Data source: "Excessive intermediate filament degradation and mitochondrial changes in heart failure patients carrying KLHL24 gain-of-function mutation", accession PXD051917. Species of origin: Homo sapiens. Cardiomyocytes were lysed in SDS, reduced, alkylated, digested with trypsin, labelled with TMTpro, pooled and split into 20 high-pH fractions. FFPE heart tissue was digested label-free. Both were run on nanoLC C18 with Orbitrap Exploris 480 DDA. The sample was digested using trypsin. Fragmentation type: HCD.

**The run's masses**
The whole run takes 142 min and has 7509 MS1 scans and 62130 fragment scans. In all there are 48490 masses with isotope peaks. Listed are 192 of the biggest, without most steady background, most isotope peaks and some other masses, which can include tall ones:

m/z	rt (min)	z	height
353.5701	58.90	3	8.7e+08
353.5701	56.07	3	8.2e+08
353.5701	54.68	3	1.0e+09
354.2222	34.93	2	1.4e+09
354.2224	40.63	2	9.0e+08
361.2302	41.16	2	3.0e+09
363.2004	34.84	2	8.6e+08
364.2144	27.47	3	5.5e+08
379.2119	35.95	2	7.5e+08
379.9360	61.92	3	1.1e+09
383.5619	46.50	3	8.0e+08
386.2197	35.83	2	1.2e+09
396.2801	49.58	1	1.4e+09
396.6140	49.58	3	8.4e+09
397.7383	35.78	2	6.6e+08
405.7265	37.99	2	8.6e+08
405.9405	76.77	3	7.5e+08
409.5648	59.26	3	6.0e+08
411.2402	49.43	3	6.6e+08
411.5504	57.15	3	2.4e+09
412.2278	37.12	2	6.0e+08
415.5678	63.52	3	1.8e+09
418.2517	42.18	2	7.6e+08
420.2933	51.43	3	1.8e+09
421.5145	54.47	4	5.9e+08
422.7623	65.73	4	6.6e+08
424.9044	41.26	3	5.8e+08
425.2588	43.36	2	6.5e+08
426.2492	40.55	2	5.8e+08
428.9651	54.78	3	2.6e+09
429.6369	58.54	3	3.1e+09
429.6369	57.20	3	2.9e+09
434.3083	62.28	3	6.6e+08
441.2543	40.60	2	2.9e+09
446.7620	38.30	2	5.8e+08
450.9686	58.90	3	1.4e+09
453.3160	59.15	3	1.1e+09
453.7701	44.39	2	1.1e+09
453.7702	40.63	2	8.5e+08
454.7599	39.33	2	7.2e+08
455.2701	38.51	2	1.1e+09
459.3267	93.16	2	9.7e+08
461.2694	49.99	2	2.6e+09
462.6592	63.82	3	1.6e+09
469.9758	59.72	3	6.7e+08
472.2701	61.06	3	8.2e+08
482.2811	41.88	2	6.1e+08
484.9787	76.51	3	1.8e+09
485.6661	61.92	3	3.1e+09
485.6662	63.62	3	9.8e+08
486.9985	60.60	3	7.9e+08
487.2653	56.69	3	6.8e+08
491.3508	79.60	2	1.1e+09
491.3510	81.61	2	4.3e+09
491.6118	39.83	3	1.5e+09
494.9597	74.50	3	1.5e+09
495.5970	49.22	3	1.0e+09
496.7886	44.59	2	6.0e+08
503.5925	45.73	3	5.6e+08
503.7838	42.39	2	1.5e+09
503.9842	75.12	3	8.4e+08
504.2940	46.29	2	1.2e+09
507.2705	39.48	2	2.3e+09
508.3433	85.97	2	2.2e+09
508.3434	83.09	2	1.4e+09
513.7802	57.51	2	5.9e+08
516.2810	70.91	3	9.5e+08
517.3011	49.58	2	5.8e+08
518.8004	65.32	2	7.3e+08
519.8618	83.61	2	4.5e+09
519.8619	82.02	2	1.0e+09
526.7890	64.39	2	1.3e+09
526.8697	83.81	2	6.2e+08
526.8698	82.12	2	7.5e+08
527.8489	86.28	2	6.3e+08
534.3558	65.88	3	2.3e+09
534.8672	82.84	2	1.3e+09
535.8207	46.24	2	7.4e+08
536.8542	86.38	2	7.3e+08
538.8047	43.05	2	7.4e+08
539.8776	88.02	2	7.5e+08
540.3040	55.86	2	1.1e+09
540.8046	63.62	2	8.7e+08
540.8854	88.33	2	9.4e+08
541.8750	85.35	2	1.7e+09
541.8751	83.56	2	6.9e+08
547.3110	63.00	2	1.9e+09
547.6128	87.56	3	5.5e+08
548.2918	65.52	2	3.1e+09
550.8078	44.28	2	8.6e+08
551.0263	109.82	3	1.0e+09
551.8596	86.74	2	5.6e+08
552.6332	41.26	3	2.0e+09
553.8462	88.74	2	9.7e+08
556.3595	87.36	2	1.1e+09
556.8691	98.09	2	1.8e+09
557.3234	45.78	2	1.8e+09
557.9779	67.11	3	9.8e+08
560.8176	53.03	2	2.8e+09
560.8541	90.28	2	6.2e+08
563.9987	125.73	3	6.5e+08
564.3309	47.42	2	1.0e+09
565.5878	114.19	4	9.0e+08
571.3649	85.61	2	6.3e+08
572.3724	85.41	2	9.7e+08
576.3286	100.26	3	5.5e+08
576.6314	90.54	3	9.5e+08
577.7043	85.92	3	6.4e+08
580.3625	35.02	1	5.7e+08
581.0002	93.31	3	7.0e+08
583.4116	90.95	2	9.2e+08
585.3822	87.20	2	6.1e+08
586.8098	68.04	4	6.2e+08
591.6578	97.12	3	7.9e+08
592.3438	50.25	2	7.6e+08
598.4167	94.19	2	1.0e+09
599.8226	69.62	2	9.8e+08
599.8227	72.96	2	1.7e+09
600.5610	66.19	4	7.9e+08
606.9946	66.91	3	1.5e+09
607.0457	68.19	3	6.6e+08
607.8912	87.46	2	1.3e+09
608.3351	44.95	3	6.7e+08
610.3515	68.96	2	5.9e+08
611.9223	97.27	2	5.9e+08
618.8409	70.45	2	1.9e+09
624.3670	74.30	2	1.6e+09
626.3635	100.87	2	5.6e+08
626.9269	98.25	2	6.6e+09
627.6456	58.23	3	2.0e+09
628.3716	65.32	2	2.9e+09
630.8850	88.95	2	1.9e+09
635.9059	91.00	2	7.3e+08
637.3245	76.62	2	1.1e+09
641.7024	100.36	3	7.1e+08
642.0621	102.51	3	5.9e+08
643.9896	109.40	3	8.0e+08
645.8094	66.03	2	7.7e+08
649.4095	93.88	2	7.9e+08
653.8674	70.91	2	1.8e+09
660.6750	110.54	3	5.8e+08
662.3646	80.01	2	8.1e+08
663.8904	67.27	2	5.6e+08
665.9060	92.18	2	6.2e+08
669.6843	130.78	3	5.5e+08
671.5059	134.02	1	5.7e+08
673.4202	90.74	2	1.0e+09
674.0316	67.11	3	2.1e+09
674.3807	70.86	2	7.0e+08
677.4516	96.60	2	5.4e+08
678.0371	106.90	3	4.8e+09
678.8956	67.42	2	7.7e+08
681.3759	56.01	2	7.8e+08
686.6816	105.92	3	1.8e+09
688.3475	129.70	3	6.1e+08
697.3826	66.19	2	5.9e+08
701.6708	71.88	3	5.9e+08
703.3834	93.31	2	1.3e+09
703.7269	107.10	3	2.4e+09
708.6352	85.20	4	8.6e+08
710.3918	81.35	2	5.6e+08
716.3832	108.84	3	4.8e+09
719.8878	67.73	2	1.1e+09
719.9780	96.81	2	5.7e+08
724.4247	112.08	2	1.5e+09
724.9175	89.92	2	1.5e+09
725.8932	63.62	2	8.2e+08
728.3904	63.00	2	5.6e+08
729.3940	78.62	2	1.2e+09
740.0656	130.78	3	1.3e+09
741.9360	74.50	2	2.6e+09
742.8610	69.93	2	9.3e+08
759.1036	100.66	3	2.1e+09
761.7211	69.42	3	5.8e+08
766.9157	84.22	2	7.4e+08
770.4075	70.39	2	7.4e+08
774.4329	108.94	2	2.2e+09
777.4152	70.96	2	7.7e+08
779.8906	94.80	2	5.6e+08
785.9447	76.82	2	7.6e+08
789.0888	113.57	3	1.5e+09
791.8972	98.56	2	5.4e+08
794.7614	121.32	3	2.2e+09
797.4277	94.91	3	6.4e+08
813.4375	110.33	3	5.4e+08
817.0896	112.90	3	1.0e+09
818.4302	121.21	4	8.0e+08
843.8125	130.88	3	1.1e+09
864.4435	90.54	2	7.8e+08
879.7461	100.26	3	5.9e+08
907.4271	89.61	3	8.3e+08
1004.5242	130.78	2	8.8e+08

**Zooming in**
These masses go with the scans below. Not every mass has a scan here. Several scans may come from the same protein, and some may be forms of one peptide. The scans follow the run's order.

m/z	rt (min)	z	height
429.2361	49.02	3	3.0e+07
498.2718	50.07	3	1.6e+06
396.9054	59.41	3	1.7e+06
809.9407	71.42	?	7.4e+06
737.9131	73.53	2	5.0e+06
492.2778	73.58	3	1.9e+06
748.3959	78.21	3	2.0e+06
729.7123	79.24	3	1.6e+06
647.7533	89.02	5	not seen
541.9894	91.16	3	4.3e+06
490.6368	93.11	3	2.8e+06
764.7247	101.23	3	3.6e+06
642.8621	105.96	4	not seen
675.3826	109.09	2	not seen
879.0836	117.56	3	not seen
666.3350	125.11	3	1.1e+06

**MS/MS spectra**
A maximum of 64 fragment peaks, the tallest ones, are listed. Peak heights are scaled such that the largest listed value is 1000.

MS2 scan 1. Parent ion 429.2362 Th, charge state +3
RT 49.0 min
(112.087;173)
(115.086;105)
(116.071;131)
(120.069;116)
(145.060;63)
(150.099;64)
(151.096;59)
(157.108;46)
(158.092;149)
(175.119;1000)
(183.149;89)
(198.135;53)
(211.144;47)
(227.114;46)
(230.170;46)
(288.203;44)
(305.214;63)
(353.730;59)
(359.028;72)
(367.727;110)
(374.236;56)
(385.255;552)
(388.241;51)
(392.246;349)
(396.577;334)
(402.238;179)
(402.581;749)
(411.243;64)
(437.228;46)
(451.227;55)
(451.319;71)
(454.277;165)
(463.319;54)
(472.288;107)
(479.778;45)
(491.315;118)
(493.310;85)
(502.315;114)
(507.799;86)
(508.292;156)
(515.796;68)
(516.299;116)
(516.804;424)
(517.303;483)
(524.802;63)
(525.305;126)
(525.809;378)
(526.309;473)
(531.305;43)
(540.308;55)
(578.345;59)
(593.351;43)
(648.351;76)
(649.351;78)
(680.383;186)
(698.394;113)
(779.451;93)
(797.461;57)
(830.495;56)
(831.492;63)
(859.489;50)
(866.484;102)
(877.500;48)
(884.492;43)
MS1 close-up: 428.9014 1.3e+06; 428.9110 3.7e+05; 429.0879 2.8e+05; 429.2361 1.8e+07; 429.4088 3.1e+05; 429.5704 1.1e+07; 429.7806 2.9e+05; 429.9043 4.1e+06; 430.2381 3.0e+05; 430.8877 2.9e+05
Explained peaks: 175.12: y1; 288.20: y2; 385.26: y3; 392.25: b1; 491.32: b2; 578.35: b3; 157.11: y1-18; 158.09: y1-17; 463.32: a2; 112.09: immonium R-17; 305.21: cleaved tag
Peptide: [TMTpro]-SVSYC[Carbamidomethyl]PLR
Estimated confidence: favoured
Source protein: Uncharacterized protein C17orf50 (C17orf50, Q8WW18), if the peptide is right

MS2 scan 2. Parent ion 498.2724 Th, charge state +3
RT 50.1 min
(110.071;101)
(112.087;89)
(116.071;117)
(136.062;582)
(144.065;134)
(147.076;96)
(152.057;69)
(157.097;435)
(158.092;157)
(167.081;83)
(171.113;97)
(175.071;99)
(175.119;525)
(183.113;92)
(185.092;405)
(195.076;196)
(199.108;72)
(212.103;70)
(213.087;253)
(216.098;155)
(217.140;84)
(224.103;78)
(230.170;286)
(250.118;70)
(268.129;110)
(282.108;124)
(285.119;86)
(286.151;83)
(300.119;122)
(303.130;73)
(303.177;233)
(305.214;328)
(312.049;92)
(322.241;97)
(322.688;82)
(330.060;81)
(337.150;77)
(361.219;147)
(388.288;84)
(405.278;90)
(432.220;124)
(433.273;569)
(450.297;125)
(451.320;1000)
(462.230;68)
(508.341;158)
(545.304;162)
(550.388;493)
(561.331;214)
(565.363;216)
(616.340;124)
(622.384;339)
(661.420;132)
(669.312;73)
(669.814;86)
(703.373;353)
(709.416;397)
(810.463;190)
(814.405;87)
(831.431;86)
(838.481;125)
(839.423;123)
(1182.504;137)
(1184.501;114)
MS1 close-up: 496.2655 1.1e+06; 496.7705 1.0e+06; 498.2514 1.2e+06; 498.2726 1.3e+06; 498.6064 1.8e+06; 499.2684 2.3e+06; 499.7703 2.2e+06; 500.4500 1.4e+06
Explained peaks: 175.12: y1; 303.18: y2; 432.22: y3; 545.30: y4; 616.34: y5; 703.37: y6; 831.43: y7; 433.27: b1; 561.33: b2; 158.09: y1-17; 286.15: y2-17; 814.41: y7-17; 405.28: a1; 112.09: immonium R-17; 305.21: cleaved tag
Peptide: [TMTpro]-QQTQSALEQR
Estimated confidence: secure
Source protein: C2 domain-containing protein 5 (C2CD5, Q86YS7)

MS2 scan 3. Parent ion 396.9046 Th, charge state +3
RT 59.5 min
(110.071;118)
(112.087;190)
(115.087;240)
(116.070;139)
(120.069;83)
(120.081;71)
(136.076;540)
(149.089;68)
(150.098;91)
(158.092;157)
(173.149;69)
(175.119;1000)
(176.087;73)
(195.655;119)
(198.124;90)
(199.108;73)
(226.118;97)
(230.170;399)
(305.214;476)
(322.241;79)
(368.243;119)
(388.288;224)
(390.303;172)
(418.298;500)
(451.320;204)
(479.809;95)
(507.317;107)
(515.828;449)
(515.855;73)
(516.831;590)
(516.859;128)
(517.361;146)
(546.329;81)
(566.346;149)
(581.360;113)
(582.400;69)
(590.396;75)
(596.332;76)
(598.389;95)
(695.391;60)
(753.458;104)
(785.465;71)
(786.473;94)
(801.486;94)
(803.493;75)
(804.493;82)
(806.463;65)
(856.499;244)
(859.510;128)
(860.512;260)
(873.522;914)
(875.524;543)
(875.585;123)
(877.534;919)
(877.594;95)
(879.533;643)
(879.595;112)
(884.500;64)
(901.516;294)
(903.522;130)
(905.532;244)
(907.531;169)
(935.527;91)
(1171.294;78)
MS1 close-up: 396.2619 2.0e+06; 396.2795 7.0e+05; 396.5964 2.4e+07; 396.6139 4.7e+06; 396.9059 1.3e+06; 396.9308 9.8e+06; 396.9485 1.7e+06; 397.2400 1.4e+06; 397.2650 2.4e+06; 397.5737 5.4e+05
Explained peaks: none
Peptide: none found

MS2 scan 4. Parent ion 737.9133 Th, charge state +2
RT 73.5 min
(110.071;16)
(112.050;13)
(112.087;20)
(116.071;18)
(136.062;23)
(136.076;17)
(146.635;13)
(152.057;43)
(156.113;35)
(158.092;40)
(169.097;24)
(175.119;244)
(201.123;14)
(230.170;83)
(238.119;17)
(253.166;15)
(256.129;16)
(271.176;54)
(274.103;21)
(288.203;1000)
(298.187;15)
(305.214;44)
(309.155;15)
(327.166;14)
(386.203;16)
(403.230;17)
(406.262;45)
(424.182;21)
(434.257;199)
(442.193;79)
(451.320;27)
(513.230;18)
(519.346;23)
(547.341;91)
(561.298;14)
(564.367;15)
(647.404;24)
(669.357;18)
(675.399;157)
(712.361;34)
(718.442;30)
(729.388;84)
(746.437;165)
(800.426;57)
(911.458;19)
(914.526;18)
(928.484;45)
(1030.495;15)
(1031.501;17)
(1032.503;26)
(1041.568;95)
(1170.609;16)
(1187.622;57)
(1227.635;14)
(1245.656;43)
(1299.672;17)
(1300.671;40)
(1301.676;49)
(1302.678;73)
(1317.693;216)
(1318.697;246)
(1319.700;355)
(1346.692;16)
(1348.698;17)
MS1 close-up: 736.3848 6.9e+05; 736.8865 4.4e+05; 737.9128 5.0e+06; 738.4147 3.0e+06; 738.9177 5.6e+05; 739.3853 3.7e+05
Explained peaks: 175.12: y1; 288.20: y2; 403.23: y3; 561.30: y5; 729.39: y7; 800.43: y8; 928.48: y9; 1041.57: y10; 434.26: b1; 547.34: b2; 675.40: b3; 746.44: b4; 914.53: b6; 1187.62: b9; 158.09: y1-17; 271.18: y2-17; 386.20: y3-17; 712.36: y7-17; 911.46: y9-17; 406.26: a1; 519.35: a2; 647.40: a3; 718.44: a4; 169.10: AP internal; 238.12: PAS-18 internal; 256.13: PAS internal; 274.10: SAD internal; 327.17: APAS internal; 442.19: PASAD internal; 112.09: immonium R-17; 305.21: cleaved tag
Peptide: [TMTpro]-EIQAPASADIR
Estimated confidence: secure
Source protein: U3 small nucleolar RNA-interacting protein 2 (RRP9, O43818)

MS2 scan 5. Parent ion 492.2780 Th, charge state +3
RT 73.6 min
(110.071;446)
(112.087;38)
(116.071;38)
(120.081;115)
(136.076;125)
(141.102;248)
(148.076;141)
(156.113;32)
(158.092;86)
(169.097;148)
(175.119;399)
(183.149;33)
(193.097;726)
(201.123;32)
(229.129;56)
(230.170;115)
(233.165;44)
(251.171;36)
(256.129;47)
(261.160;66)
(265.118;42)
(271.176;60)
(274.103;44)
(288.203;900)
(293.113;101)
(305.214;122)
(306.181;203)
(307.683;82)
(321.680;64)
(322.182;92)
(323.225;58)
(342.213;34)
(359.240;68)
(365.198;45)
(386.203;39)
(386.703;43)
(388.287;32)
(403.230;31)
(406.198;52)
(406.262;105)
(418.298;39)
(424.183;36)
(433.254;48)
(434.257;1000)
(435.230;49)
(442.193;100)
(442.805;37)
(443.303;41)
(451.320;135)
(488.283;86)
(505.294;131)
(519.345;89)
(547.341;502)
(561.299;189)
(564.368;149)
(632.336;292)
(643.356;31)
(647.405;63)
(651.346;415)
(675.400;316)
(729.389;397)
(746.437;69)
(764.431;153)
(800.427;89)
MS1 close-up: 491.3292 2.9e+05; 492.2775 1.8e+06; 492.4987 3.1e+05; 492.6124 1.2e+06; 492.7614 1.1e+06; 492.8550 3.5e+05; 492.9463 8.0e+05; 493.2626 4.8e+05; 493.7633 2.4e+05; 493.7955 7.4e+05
Same neutral mass as scan 4, in a different charge state and at about the same time. Shared peaks include scan 4's b3, b4, y1, y2, y3, y5, y7 and y8.
Explained peaks: 175.12: y1; 288.20: y2; 403.23: y3; 561.30: y5; 632.34: y6; 729.39: y7; 365.20: y7^2; 800.43: y8; 434.26: b1; 547.34: b2; 675.40: b3; 746.44: b4; 158.09: y1-17; 271.18: y2-17; 386.20: y3-17; 406.26: a1; 519.35: a2; 647.41: a3; 141.10: AP-28 internal; 169.10: AP internal; 256.13: PAS internal; 274.10: SAD internal; 442.19: PASAD internal; 112.09: immonium R-17; 305.21: cleaved tag
Peptide: [TMTpro]-EIQAPASADIR
Estimated confidence: secure
Source protein: U3 small nucleolar RNA-interacting protein 2 (RRP9, O43818)

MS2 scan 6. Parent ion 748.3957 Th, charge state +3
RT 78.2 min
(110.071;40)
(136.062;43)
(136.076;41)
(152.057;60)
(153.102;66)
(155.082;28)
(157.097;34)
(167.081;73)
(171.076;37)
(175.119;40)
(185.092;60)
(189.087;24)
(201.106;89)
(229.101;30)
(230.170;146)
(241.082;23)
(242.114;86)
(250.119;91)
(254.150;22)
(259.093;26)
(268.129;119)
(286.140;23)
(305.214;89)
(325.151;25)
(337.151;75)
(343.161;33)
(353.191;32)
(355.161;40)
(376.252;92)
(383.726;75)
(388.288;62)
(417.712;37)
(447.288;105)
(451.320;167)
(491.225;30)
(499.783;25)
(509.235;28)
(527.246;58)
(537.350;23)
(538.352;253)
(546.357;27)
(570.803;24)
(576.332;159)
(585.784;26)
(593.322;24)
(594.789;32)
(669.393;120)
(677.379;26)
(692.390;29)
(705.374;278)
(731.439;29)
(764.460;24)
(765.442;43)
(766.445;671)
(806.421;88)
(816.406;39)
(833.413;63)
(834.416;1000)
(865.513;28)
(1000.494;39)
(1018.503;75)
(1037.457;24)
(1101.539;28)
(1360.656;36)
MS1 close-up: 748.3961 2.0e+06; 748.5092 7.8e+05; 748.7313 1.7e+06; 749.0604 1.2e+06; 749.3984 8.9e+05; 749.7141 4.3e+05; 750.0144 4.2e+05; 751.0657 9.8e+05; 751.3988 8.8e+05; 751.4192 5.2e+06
Explained peaks: 451.32: y1; 538.35: y2; 669.39: y3; 766.45: y4; 383.73: y4^2; 865.51: y5; 376.25: b1; 447.29: b2; 576.33: b3; 705.37: b4; 834.42: b5; 1018.50: b7; 816.41: b5-18; 1000.49: b7-18; 1101.54: b8-18; 1360.66: b11-18; 677.38: a4; 806.42: a5; 157.10: PS-28 internal; 167.08: PS-18 internal; 171.08: ST-18 internal; 185.09: PS internal; 189.09: ST internal; 201.11: PM-28 internal; 229.10: PM internal; 241.08: EE-18 internal; 259.09: EE internal; 268.13: PST-18 internal; 286.14: PST internal; 305.21: cleaved tag
Peptide: [TMTpro]-AAEEEPSTSATVPMSK[TMTpro]
Estimated confidence: secure
Source protein: RING-type E3 ubiquitin-protein ligase PPIL2 (PPIL2, Q13356)

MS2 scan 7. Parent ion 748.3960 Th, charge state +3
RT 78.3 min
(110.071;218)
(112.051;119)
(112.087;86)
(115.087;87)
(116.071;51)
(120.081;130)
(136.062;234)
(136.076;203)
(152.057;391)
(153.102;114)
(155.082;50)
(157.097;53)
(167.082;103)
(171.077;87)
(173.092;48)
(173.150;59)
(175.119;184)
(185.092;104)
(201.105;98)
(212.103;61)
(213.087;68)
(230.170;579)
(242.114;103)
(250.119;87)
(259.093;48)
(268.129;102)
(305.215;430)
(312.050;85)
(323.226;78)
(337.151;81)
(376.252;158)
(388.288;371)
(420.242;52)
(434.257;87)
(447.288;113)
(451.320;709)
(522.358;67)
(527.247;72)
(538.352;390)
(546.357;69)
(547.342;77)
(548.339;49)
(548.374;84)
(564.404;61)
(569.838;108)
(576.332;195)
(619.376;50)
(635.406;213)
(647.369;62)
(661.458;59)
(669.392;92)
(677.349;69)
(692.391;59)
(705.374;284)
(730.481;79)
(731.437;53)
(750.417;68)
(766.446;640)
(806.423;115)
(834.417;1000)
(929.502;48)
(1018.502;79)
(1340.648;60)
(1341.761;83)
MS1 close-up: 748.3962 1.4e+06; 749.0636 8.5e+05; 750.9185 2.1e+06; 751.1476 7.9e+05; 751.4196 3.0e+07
Same precursor as scan 6 and at about the same time. The peaks in common include that scan's b3, b4, b5, b7, y1, y2, y3 and y4.
Explained peaks: 451.32: y1; 538.35: y2; 669.39: y3; 766.45: y4; 376.25: b1; 447.29: b2; 576.33: b3; 705.37: b4; 834.42: b5; 1018.50: b7; 548.34: a3; 806.42: a5; 305.22: cleaved tag
Peptide: [TMTpro]-AAEEEPSTSATVPMSK[TMTpro]
Estimated confidence: secure
Source protein: RING-type E3 ubiquitin-protein ligase PPIL2 (PPIL2, Q13356)

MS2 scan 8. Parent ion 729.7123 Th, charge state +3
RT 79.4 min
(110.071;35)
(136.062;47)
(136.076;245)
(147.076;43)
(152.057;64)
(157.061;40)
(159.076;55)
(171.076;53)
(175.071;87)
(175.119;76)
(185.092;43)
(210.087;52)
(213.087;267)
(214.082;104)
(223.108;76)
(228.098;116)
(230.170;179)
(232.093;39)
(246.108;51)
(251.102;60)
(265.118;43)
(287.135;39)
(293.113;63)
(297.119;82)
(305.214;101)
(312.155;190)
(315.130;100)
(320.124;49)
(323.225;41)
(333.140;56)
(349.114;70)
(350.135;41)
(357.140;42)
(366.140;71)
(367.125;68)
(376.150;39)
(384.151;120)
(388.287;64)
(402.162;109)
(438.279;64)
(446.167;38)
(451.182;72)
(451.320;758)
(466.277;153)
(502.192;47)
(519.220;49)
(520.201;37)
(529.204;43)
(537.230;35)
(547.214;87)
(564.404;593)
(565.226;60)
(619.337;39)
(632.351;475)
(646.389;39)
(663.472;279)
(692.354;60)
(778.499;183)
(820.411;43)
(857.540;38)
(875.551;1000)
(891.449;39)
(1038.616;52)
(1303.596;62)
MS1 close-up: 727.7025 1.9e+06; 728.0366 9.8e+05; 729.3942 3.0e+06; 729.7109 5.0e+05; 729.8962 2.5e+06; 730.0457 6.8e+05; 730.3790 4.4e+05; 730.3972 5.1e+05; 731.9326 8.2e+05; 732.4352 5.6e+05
Explained peaks: 451.32: y1; 564.40: y2; 692.35: b4; 820.41: b5; 891.45: b6; 305.21: cleaved tag
Peptide: [TMTpro]-TNGDQASC[Carbamidomethyl]ENELLK[TMTpro]
Estimated confidence: probable
Source protein: Insulin receptor (INSR, P06213)

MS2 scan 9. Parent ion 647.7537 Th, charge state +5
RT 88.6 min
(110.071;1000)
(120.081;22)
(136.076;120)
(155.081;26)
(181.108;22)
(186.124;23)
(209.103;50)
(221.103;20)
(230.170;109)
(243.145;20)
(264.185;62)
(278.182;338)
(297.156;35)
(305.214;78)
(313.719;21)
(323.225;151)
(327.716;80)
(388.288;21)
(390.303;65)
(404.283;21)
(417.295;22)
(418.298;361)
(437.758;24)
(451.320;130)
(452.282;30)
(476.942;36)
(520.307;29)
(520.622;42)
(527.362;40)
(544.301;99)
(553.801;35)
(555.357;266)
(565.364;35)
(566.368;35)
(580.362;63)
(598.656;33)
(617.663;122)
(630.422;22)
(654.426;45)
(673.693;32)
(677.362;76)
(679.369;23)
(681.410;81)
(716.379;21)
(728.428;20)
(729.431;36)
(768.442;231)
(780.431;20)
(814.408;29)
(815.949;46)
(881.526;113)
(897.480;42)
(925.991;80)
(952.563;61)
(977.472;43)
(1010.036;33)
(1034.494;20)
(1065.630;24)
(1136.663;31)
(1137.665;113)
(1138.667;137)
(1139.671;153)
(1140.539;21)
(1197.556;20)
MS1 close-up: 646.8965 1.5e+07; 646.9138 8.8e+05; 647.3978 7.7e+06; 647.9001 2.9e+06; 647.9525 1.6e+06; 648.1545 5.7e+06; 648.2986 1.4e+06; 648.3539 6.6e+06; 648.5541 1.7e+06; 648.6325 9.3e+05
Explained peaks: none
Peptide: unassigned

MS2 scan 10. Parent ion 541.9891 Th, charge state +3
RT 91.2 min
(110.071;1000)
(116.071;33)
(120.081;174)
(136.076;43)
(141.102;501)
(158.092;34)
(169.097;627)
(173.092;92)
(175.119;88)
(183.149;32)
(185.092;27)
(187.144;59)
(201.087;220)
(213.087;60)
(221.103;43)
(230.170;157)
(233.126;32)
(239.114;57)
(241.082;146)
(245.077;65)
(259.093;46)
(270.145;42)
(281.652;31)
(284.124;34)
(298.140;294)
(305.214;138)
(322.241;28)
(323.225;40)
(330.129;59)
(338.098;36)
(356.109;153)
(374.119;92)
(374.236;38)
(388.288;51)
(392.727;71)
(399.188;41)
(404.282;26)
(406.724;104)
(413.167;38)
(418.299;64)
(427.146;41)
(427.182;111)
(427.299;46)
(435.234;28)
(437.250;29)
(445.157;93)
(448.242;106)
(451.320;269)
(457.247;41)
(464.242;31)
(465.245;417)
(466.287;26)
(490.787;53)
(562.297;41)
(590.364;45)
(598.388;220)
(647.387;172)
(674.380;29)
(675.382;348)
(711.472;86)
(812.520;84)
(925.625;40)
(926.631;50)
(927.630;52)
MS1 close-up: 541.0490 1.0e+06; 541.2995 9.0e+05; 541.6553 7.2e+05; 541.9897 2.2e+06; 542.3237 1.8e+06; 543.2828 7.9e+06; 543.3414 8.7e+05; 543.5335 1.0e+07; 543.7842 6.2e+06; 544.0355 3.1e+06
Explained peaks: 451.32: y1; 598.39: y2; 711.47: y3; 812.52: y4; 465.25: b1; 562.30: b2; 675.38: b3; 406.72: b4^2; 457.25: b5^2; 466.29: y5-18^2; 448.24: b5-18^2; 437.25: a1; 647.39: a3; 221.10: HT-18 internal; 239.11: HT internal; 110.07: immonium H; 120.08: immonium F; 305.21: cleaved tag
Peptide: [TMTpro]-C[Carbamidomethyl]PLHTIFK[TMTpro]
Estimated confidence: secure
Source protein: 6-phosphofructo-2-kinase/fructose-2,6-bisphosphatase 2 (PFKFB2, O60825)

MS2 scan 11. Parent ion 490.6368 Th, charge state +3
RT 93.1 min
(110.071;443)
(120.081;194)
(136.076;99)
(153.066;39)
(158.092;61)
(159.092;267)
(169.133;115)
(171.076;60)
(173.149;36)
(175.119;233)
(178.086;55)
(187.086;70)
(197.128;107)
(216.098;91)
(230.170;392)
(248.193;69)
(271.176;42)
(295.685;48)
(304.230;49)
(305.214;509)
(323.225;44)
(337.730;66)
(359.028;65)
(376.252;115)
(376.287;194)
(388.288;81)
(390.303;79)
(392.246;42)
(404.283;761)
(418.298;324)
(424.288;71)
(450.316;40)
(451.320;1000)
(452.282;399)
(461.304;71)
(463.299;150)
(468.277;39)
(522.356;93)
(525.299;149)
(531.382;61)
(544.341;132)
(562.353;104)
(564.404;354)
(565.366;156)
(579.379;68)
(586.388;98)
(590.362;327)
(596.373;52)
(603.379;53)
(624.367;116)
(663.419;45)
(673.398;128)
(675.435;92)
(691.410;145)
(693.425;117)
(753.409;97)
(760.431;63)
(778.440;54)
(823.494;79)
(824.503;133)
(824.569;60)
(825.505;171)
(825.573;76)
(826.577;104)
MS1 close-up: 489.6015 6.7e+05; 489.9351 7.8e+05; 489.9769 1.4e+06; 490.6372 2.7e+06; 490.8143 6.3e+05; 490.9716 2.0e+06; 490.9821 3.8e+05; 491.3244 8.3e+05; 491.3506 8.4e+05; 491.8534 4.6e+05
Explained peaks: 451.32: y1; 564.40: y2; 404.28: b1; 590.36: b2; 691.41: b3; 778.44: b4; 675.44: y3-17; 525.30: y6-17^2; 673.40: b3-18; 760.43: b4-18; 376.29: a1; 663.42: a3; 159.09: immonium W; 305.21: cleaved tag
Peptide: [TMTpro]-VWTSQLK[TMTpro]
Estimated confidence: secure
Source protein: 6-phosphofructo-2-kinase/fructose-2,6-bisphosphatase 2 (PFKFB2, O60825) (or a close relative)

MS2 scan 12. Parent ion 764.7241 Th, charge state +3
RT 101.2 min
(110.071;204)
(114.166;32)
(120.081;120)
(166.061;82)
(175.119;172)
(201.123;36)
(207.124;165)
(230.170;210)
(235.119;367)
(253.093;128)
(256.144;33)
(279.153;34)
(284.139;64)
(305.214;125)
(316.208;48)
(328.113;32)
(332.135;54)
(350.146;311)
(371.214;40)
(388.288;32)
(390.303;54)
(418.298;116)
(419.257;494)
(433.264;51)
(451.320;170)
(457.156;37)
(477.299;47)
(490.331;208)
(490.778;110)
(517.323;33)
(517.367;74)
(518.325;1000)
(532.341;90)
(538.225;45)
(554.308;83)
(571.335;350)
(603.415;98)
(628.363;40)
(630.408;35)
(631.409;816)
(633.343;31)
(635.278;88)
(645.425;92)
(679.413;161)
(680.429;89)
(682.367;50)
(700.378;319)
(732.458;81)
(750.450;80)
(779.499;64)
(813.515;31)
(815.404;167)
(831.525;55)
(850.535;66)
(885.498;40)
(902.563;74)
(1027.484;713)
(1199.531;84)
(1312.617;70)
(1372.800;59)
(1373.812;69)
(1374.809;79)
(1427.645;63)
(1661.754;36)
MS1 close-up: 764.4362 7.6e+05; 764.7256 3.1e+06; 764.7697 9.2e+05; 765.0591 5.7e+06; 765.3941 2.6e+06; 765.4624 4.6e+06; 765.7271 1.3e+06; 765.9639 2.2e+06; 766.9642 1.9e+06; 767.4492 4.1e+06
Explained peaks: 175.12: y1; 571.34: y4; 700.38: y5; 815.40: y6; 1027.48: y8; 1199.53: y10; 1312.62: y11; 1427.65: y12; 1661.75: y14; 419.26: b1; 518.33: b2; 631.41: b3; 433.26: b5^2; 490.78: b6^2; 633.34: b9^2; 554.31: y4-17; 682.37: y5-18; 490.33: a2; 603.42: a3; 207.12: PH-28 internal; 235.12: PH internal; 253.09: HD internal; 256.14: PW-28 internal; 284.14: PW internal; 328.11: DPD internal; 350.15: PHD internal; 457.16: PDDE internal; 635.28: PHDIGD internal; 110.07: immonium H; 305.21: cleaved tag
Peptide: [TMTpro]-NVIPHDIGDPDDEPWLR
Estimated confidence: secure
Source protein: Non-lysosomal glucosylceramidase (GBA2, Q9HCG7)

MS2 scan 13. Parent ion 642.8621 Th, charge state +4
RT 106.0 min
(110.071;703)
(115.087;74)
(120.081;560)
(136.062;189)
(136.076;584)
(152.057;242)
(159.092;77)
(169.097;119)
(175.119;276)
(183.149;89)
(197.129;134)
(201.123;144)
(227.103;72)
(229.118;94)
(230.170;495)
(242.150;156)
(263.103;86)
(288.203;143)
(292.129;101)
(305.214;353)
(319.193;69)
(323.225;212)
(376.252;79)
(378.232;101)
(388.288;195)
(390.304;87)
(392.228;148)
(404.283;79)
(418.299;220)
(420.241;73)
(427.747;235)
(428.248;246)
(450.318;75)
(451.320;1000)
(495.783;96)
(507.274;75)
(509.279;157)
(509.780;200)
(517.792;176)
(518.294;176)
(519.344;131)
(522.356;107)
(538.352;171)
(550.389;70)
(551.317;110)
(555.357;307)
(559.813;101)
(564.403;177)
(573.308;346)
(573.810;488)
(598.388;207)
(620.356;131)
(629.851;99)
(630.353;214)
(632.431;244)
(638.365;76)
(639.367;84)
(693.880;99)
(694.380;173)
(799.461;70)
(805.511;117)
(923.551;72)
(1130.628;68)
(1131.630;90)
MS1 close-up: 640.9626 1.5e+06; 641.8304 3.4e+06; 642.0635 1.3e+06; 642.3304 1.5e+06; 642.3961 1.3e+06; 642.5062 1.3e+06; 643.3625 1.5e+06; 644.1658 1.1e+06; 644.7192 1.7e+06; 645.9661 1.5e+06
Explained peaks: 451.32: y1; 598.39: y2; 799.46: y4; 418.30: b1; 555.36: b2; 392.23: b4^2; 427.75: b5^2; 509.28: b6^2; 573.31: b7^2; 629.85: b8^2; 693.88: b9^2; 390.30: a1; 638.37: p-18^4; 242.15: QL internal; 292.13: YQ internal; 110.07: immonium H; 120.08: immonium F; 136.08: immonium Y; 305.21: cleaved tag; 428.25: b5^2 iso1; 509.78: b6^2 iso1; 573.81: b7^2 iso1
Peptide: [TMTpro]-IHPMAYQLQLQAASNFK[TMTpro]
Estimated confidence: secure
Source protein: Casein kinase II subunit beta (CSNK2B, P67870)

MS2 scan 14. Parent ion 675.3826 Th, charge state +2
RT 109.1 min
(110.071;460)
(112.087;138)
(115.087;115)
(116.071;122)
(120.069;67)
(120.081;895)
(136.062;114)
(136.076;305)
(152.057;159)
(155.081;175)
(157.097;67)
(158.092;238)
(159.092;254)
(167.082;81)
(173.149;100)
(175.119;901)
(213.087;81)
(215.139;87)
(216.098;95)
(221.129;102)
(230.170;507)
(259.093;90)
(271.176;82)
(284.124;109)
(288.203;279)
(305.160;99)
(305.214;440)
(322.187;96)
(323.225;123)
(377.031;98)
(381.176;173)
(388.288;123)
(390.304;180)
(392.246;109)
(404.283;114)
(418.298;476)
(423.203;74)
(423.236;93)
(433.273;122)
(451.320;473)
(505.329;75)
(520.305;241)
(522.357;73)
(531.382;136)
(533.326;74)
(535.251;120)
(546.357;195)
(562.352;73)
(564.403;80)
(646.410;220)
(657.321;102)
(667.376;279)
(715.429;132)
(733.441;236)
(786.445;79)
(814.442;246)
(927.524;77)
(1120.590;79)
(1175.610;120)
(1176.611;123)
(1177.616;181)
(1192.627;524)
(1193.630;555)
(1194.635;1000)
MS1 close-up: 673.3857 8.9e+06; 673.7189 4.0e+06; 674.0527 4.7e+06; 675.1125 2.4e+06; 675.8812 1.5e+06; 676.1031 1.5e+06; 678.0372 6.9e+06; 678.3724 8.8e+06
Explained peaks: 175.12: y1; 322.19: y2; 423.24: y3; 392.25: b1; 520.31: b2; 667.38: b3; 814.44: b4; 927.52: b5; 158.09: y1-17; 305.16: y2-17; 786.45: a4; 423.20: QFF internal; 112.09: immonium R-17; 120.08: immonium F; 305.21: cleaved tag
Peptide: [TMTpro]-SQFFITFR
Estimated confidence: secure
Source protein: RING-type E3 ubiquitin-protein ligase PPIL2 (PPIL2, Q13356)

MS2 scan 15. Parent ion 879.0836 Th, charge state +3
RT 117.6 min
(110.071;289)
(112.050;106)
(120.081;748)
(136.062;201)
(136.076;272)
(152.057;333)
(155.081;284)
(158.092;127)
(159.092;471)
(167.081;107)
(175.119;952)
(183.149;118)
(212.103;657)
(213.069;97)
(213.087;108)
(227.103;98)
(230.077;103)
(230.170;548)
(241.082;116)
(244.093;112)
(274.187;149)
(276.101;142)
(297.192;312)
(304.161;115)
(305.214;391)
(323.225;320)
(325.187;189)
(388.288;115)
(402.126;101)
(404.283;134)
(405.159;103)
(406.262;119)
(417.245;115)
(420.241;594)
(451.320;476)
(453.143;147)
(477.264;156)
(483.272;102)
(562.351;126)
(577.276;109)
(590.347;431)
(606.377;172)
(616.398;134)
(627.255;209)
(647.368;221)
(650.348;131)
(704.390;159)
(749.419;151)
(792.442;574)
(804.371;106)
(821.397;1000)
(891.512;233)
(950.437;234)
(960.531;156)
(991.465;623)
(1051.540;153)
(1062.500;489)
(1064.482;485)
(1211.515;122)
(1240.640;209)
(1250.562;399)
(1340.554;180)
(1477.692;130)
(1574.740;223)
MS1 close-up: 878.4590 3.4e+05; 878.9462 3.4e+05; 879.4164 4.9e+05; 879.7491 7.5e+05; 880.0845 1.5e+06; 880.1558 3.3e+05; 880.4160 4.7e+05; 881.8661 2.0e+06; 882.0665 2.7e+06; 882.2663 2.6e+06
Explained peaks: 175.12: y1; 304.16: y2; 417.25: y3; 577.28: y4; 821.40: y6; 950.44: y7; 1064.48: y8; 1250.56: y9; 1477.69: y12; 1574.74: y13; 158.09: y1-17; 804.37: y6-17; 212.10: PGG internal; 230.08: GGD internal; 325.19: PGGL internal; 405.16: PFC[Carbamidomethyl] internal; 120.08: immonium F; 159.09: immonium W; 305.21: cleaved tag
Peptide: [TMTpro]-NGLGGGDDAPGGLWNEPFC[Carbamidomethyl]LER
Estimated confidence: probable
Source protein: Non-lysosomal glucosylceramidase (GBA2, Q9HCG7)

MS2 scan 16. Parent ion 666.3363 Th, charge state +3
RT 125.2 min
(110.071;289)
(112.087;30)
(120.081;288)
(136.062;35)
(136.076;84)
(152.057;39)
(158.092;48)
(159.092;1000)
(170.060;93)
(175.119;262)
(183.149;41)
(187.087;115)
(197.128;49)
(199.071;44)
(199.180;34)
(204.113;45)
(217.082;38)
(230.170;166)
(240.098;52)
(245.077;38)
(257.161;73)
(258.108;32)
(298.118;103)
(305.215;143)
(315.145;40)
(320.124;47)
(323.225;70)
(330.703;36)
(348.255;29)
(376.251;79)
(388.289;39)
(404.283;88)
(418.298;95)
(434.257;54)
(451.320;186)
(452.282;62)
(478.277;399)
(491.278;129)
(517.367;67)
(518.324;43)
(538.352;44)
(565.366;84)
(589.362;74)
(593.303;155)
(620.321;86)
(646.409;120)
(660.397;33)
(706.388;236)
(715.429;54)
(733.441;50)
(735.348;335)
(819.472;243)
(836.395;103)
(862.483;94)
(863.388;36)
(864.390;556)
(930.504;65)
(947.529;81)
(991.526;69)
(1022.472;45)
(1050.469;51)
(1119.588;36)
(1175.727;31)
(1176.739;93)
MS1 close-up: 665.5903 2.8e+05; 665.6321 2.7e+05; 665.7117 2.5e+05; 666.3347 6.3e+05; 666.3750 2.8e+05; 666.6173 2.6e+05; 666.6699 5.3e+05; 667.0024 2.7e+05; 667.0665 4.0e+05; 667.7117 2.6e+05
Explained peaks: 175.12: y1; 478.28: y4; 593.30: y5; 706.39: y6; 819.47: y7; 947.53: y8; 376.25: b1; 491.28: b2; 620.32: b3; 735.35: b4; 864.39: b5; 1050.47: b6; 158.09: y1-17; 257.16: y2-17; 930.50: y8-17; 348.26: a1; 836.40: a5; 1022.47: a6; 217.08: DE-28 internal; 245.08: DE internal; 315.15: WQ internal; 320.12: DGF internal; 112.09: immonium R-17; 120.08: immonium F; 159.09: immonium W; 305.22: cleaved tag
Peptide: [TMTpro]-ADEDEWQLLDGFVR
Estimated confidence: secure
Source protein: GATOR1 complex protein DEPDC5 (DEPDC5, O75140)

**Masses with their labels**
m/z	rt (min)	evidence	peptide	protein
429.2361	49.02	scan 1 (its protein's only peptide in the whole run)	[TMTpro]-SVSYC[Carbamidomethyl]PLR (uncertain)	C17orf50, if the peptide is right (rests on one peptide)
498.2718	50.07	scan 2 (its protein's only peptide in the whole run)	[TMTpro]-QQTQSALEQR	C2CD5 (rests on one peptide)
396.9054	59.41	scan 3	unlabelled	-
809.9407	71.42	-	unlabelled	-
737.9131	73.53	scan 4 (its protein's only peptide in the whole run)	[TMTpro]-EIQAPASADIR	RRP9 (rests on one peptide)
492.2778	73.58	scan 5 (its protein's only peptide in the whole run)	[TMTpro]-EIQAPASADIR	RRP9 (rests on one peptide)
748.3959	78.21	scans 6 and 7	[TMTpro]-AAEEEPSTSATVPMSK[TMTpro]	PPIL2
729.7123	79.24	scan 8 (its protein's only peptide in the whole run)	[TMTpro]-TNGDQASC[Carbamidomethyl]ENELLK[TMTpro]	INSR (rests on one peptide)
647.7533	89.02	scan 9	unlabelled	-
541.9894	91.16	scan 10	[TMTpro]-C[Carbamidomethyl]PLHTIFK[TMTpro]	PFKFB2
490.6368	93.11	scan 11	[TMTpro]-VWTSQLK[TMTpro]	PFKFB2 (or a close relative)
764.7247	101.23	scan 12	[TMTpro]-NVIPHDIGDPDDEPWLR	GBA2
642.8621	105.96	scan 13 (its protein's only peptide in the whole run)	[TMTpro]-IHPMAYQLQLQAASNFK[TMTpro]	CSNK2B (rests on one peptide)
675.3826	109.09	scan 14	[TMTpro]-SQFFITFR	PPIL2
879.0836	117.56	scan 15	[TMTpro]-NGLGGGDDAPGGLWNEPFC[Carbamidomethyl]LER	GBA2
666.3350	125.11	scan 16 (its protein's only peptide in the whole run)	[TMTpro]-ADEDEWQLLDGFVR	DEPDC5 (rests on one peptide)

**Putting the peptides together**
- Scans 6, 7 and 14: 2 peptides of RING-type E3 ubiquitin-protein ligase PPIL2 (PPIL2, Q13356). These scans cover residues 378-385 and 492-507 of its 520 residues.
- Scans 10 and 11: 2 peptides of 6-phosphofructo-2-kinase/fructose-2,6-bisphosphatase 2 (PFKFB2, O60825). These scans cover residues 299-305 and 415-422 of its 505 residues. 1 of the peptides could also come from a close relative.
- Scans 12 and 15: 2 peptides of Non-lysosomal glucosylceramidase (GBA2, Q9HCG7). These scans cover residues 293-314 and 589-605 of its 927 residues.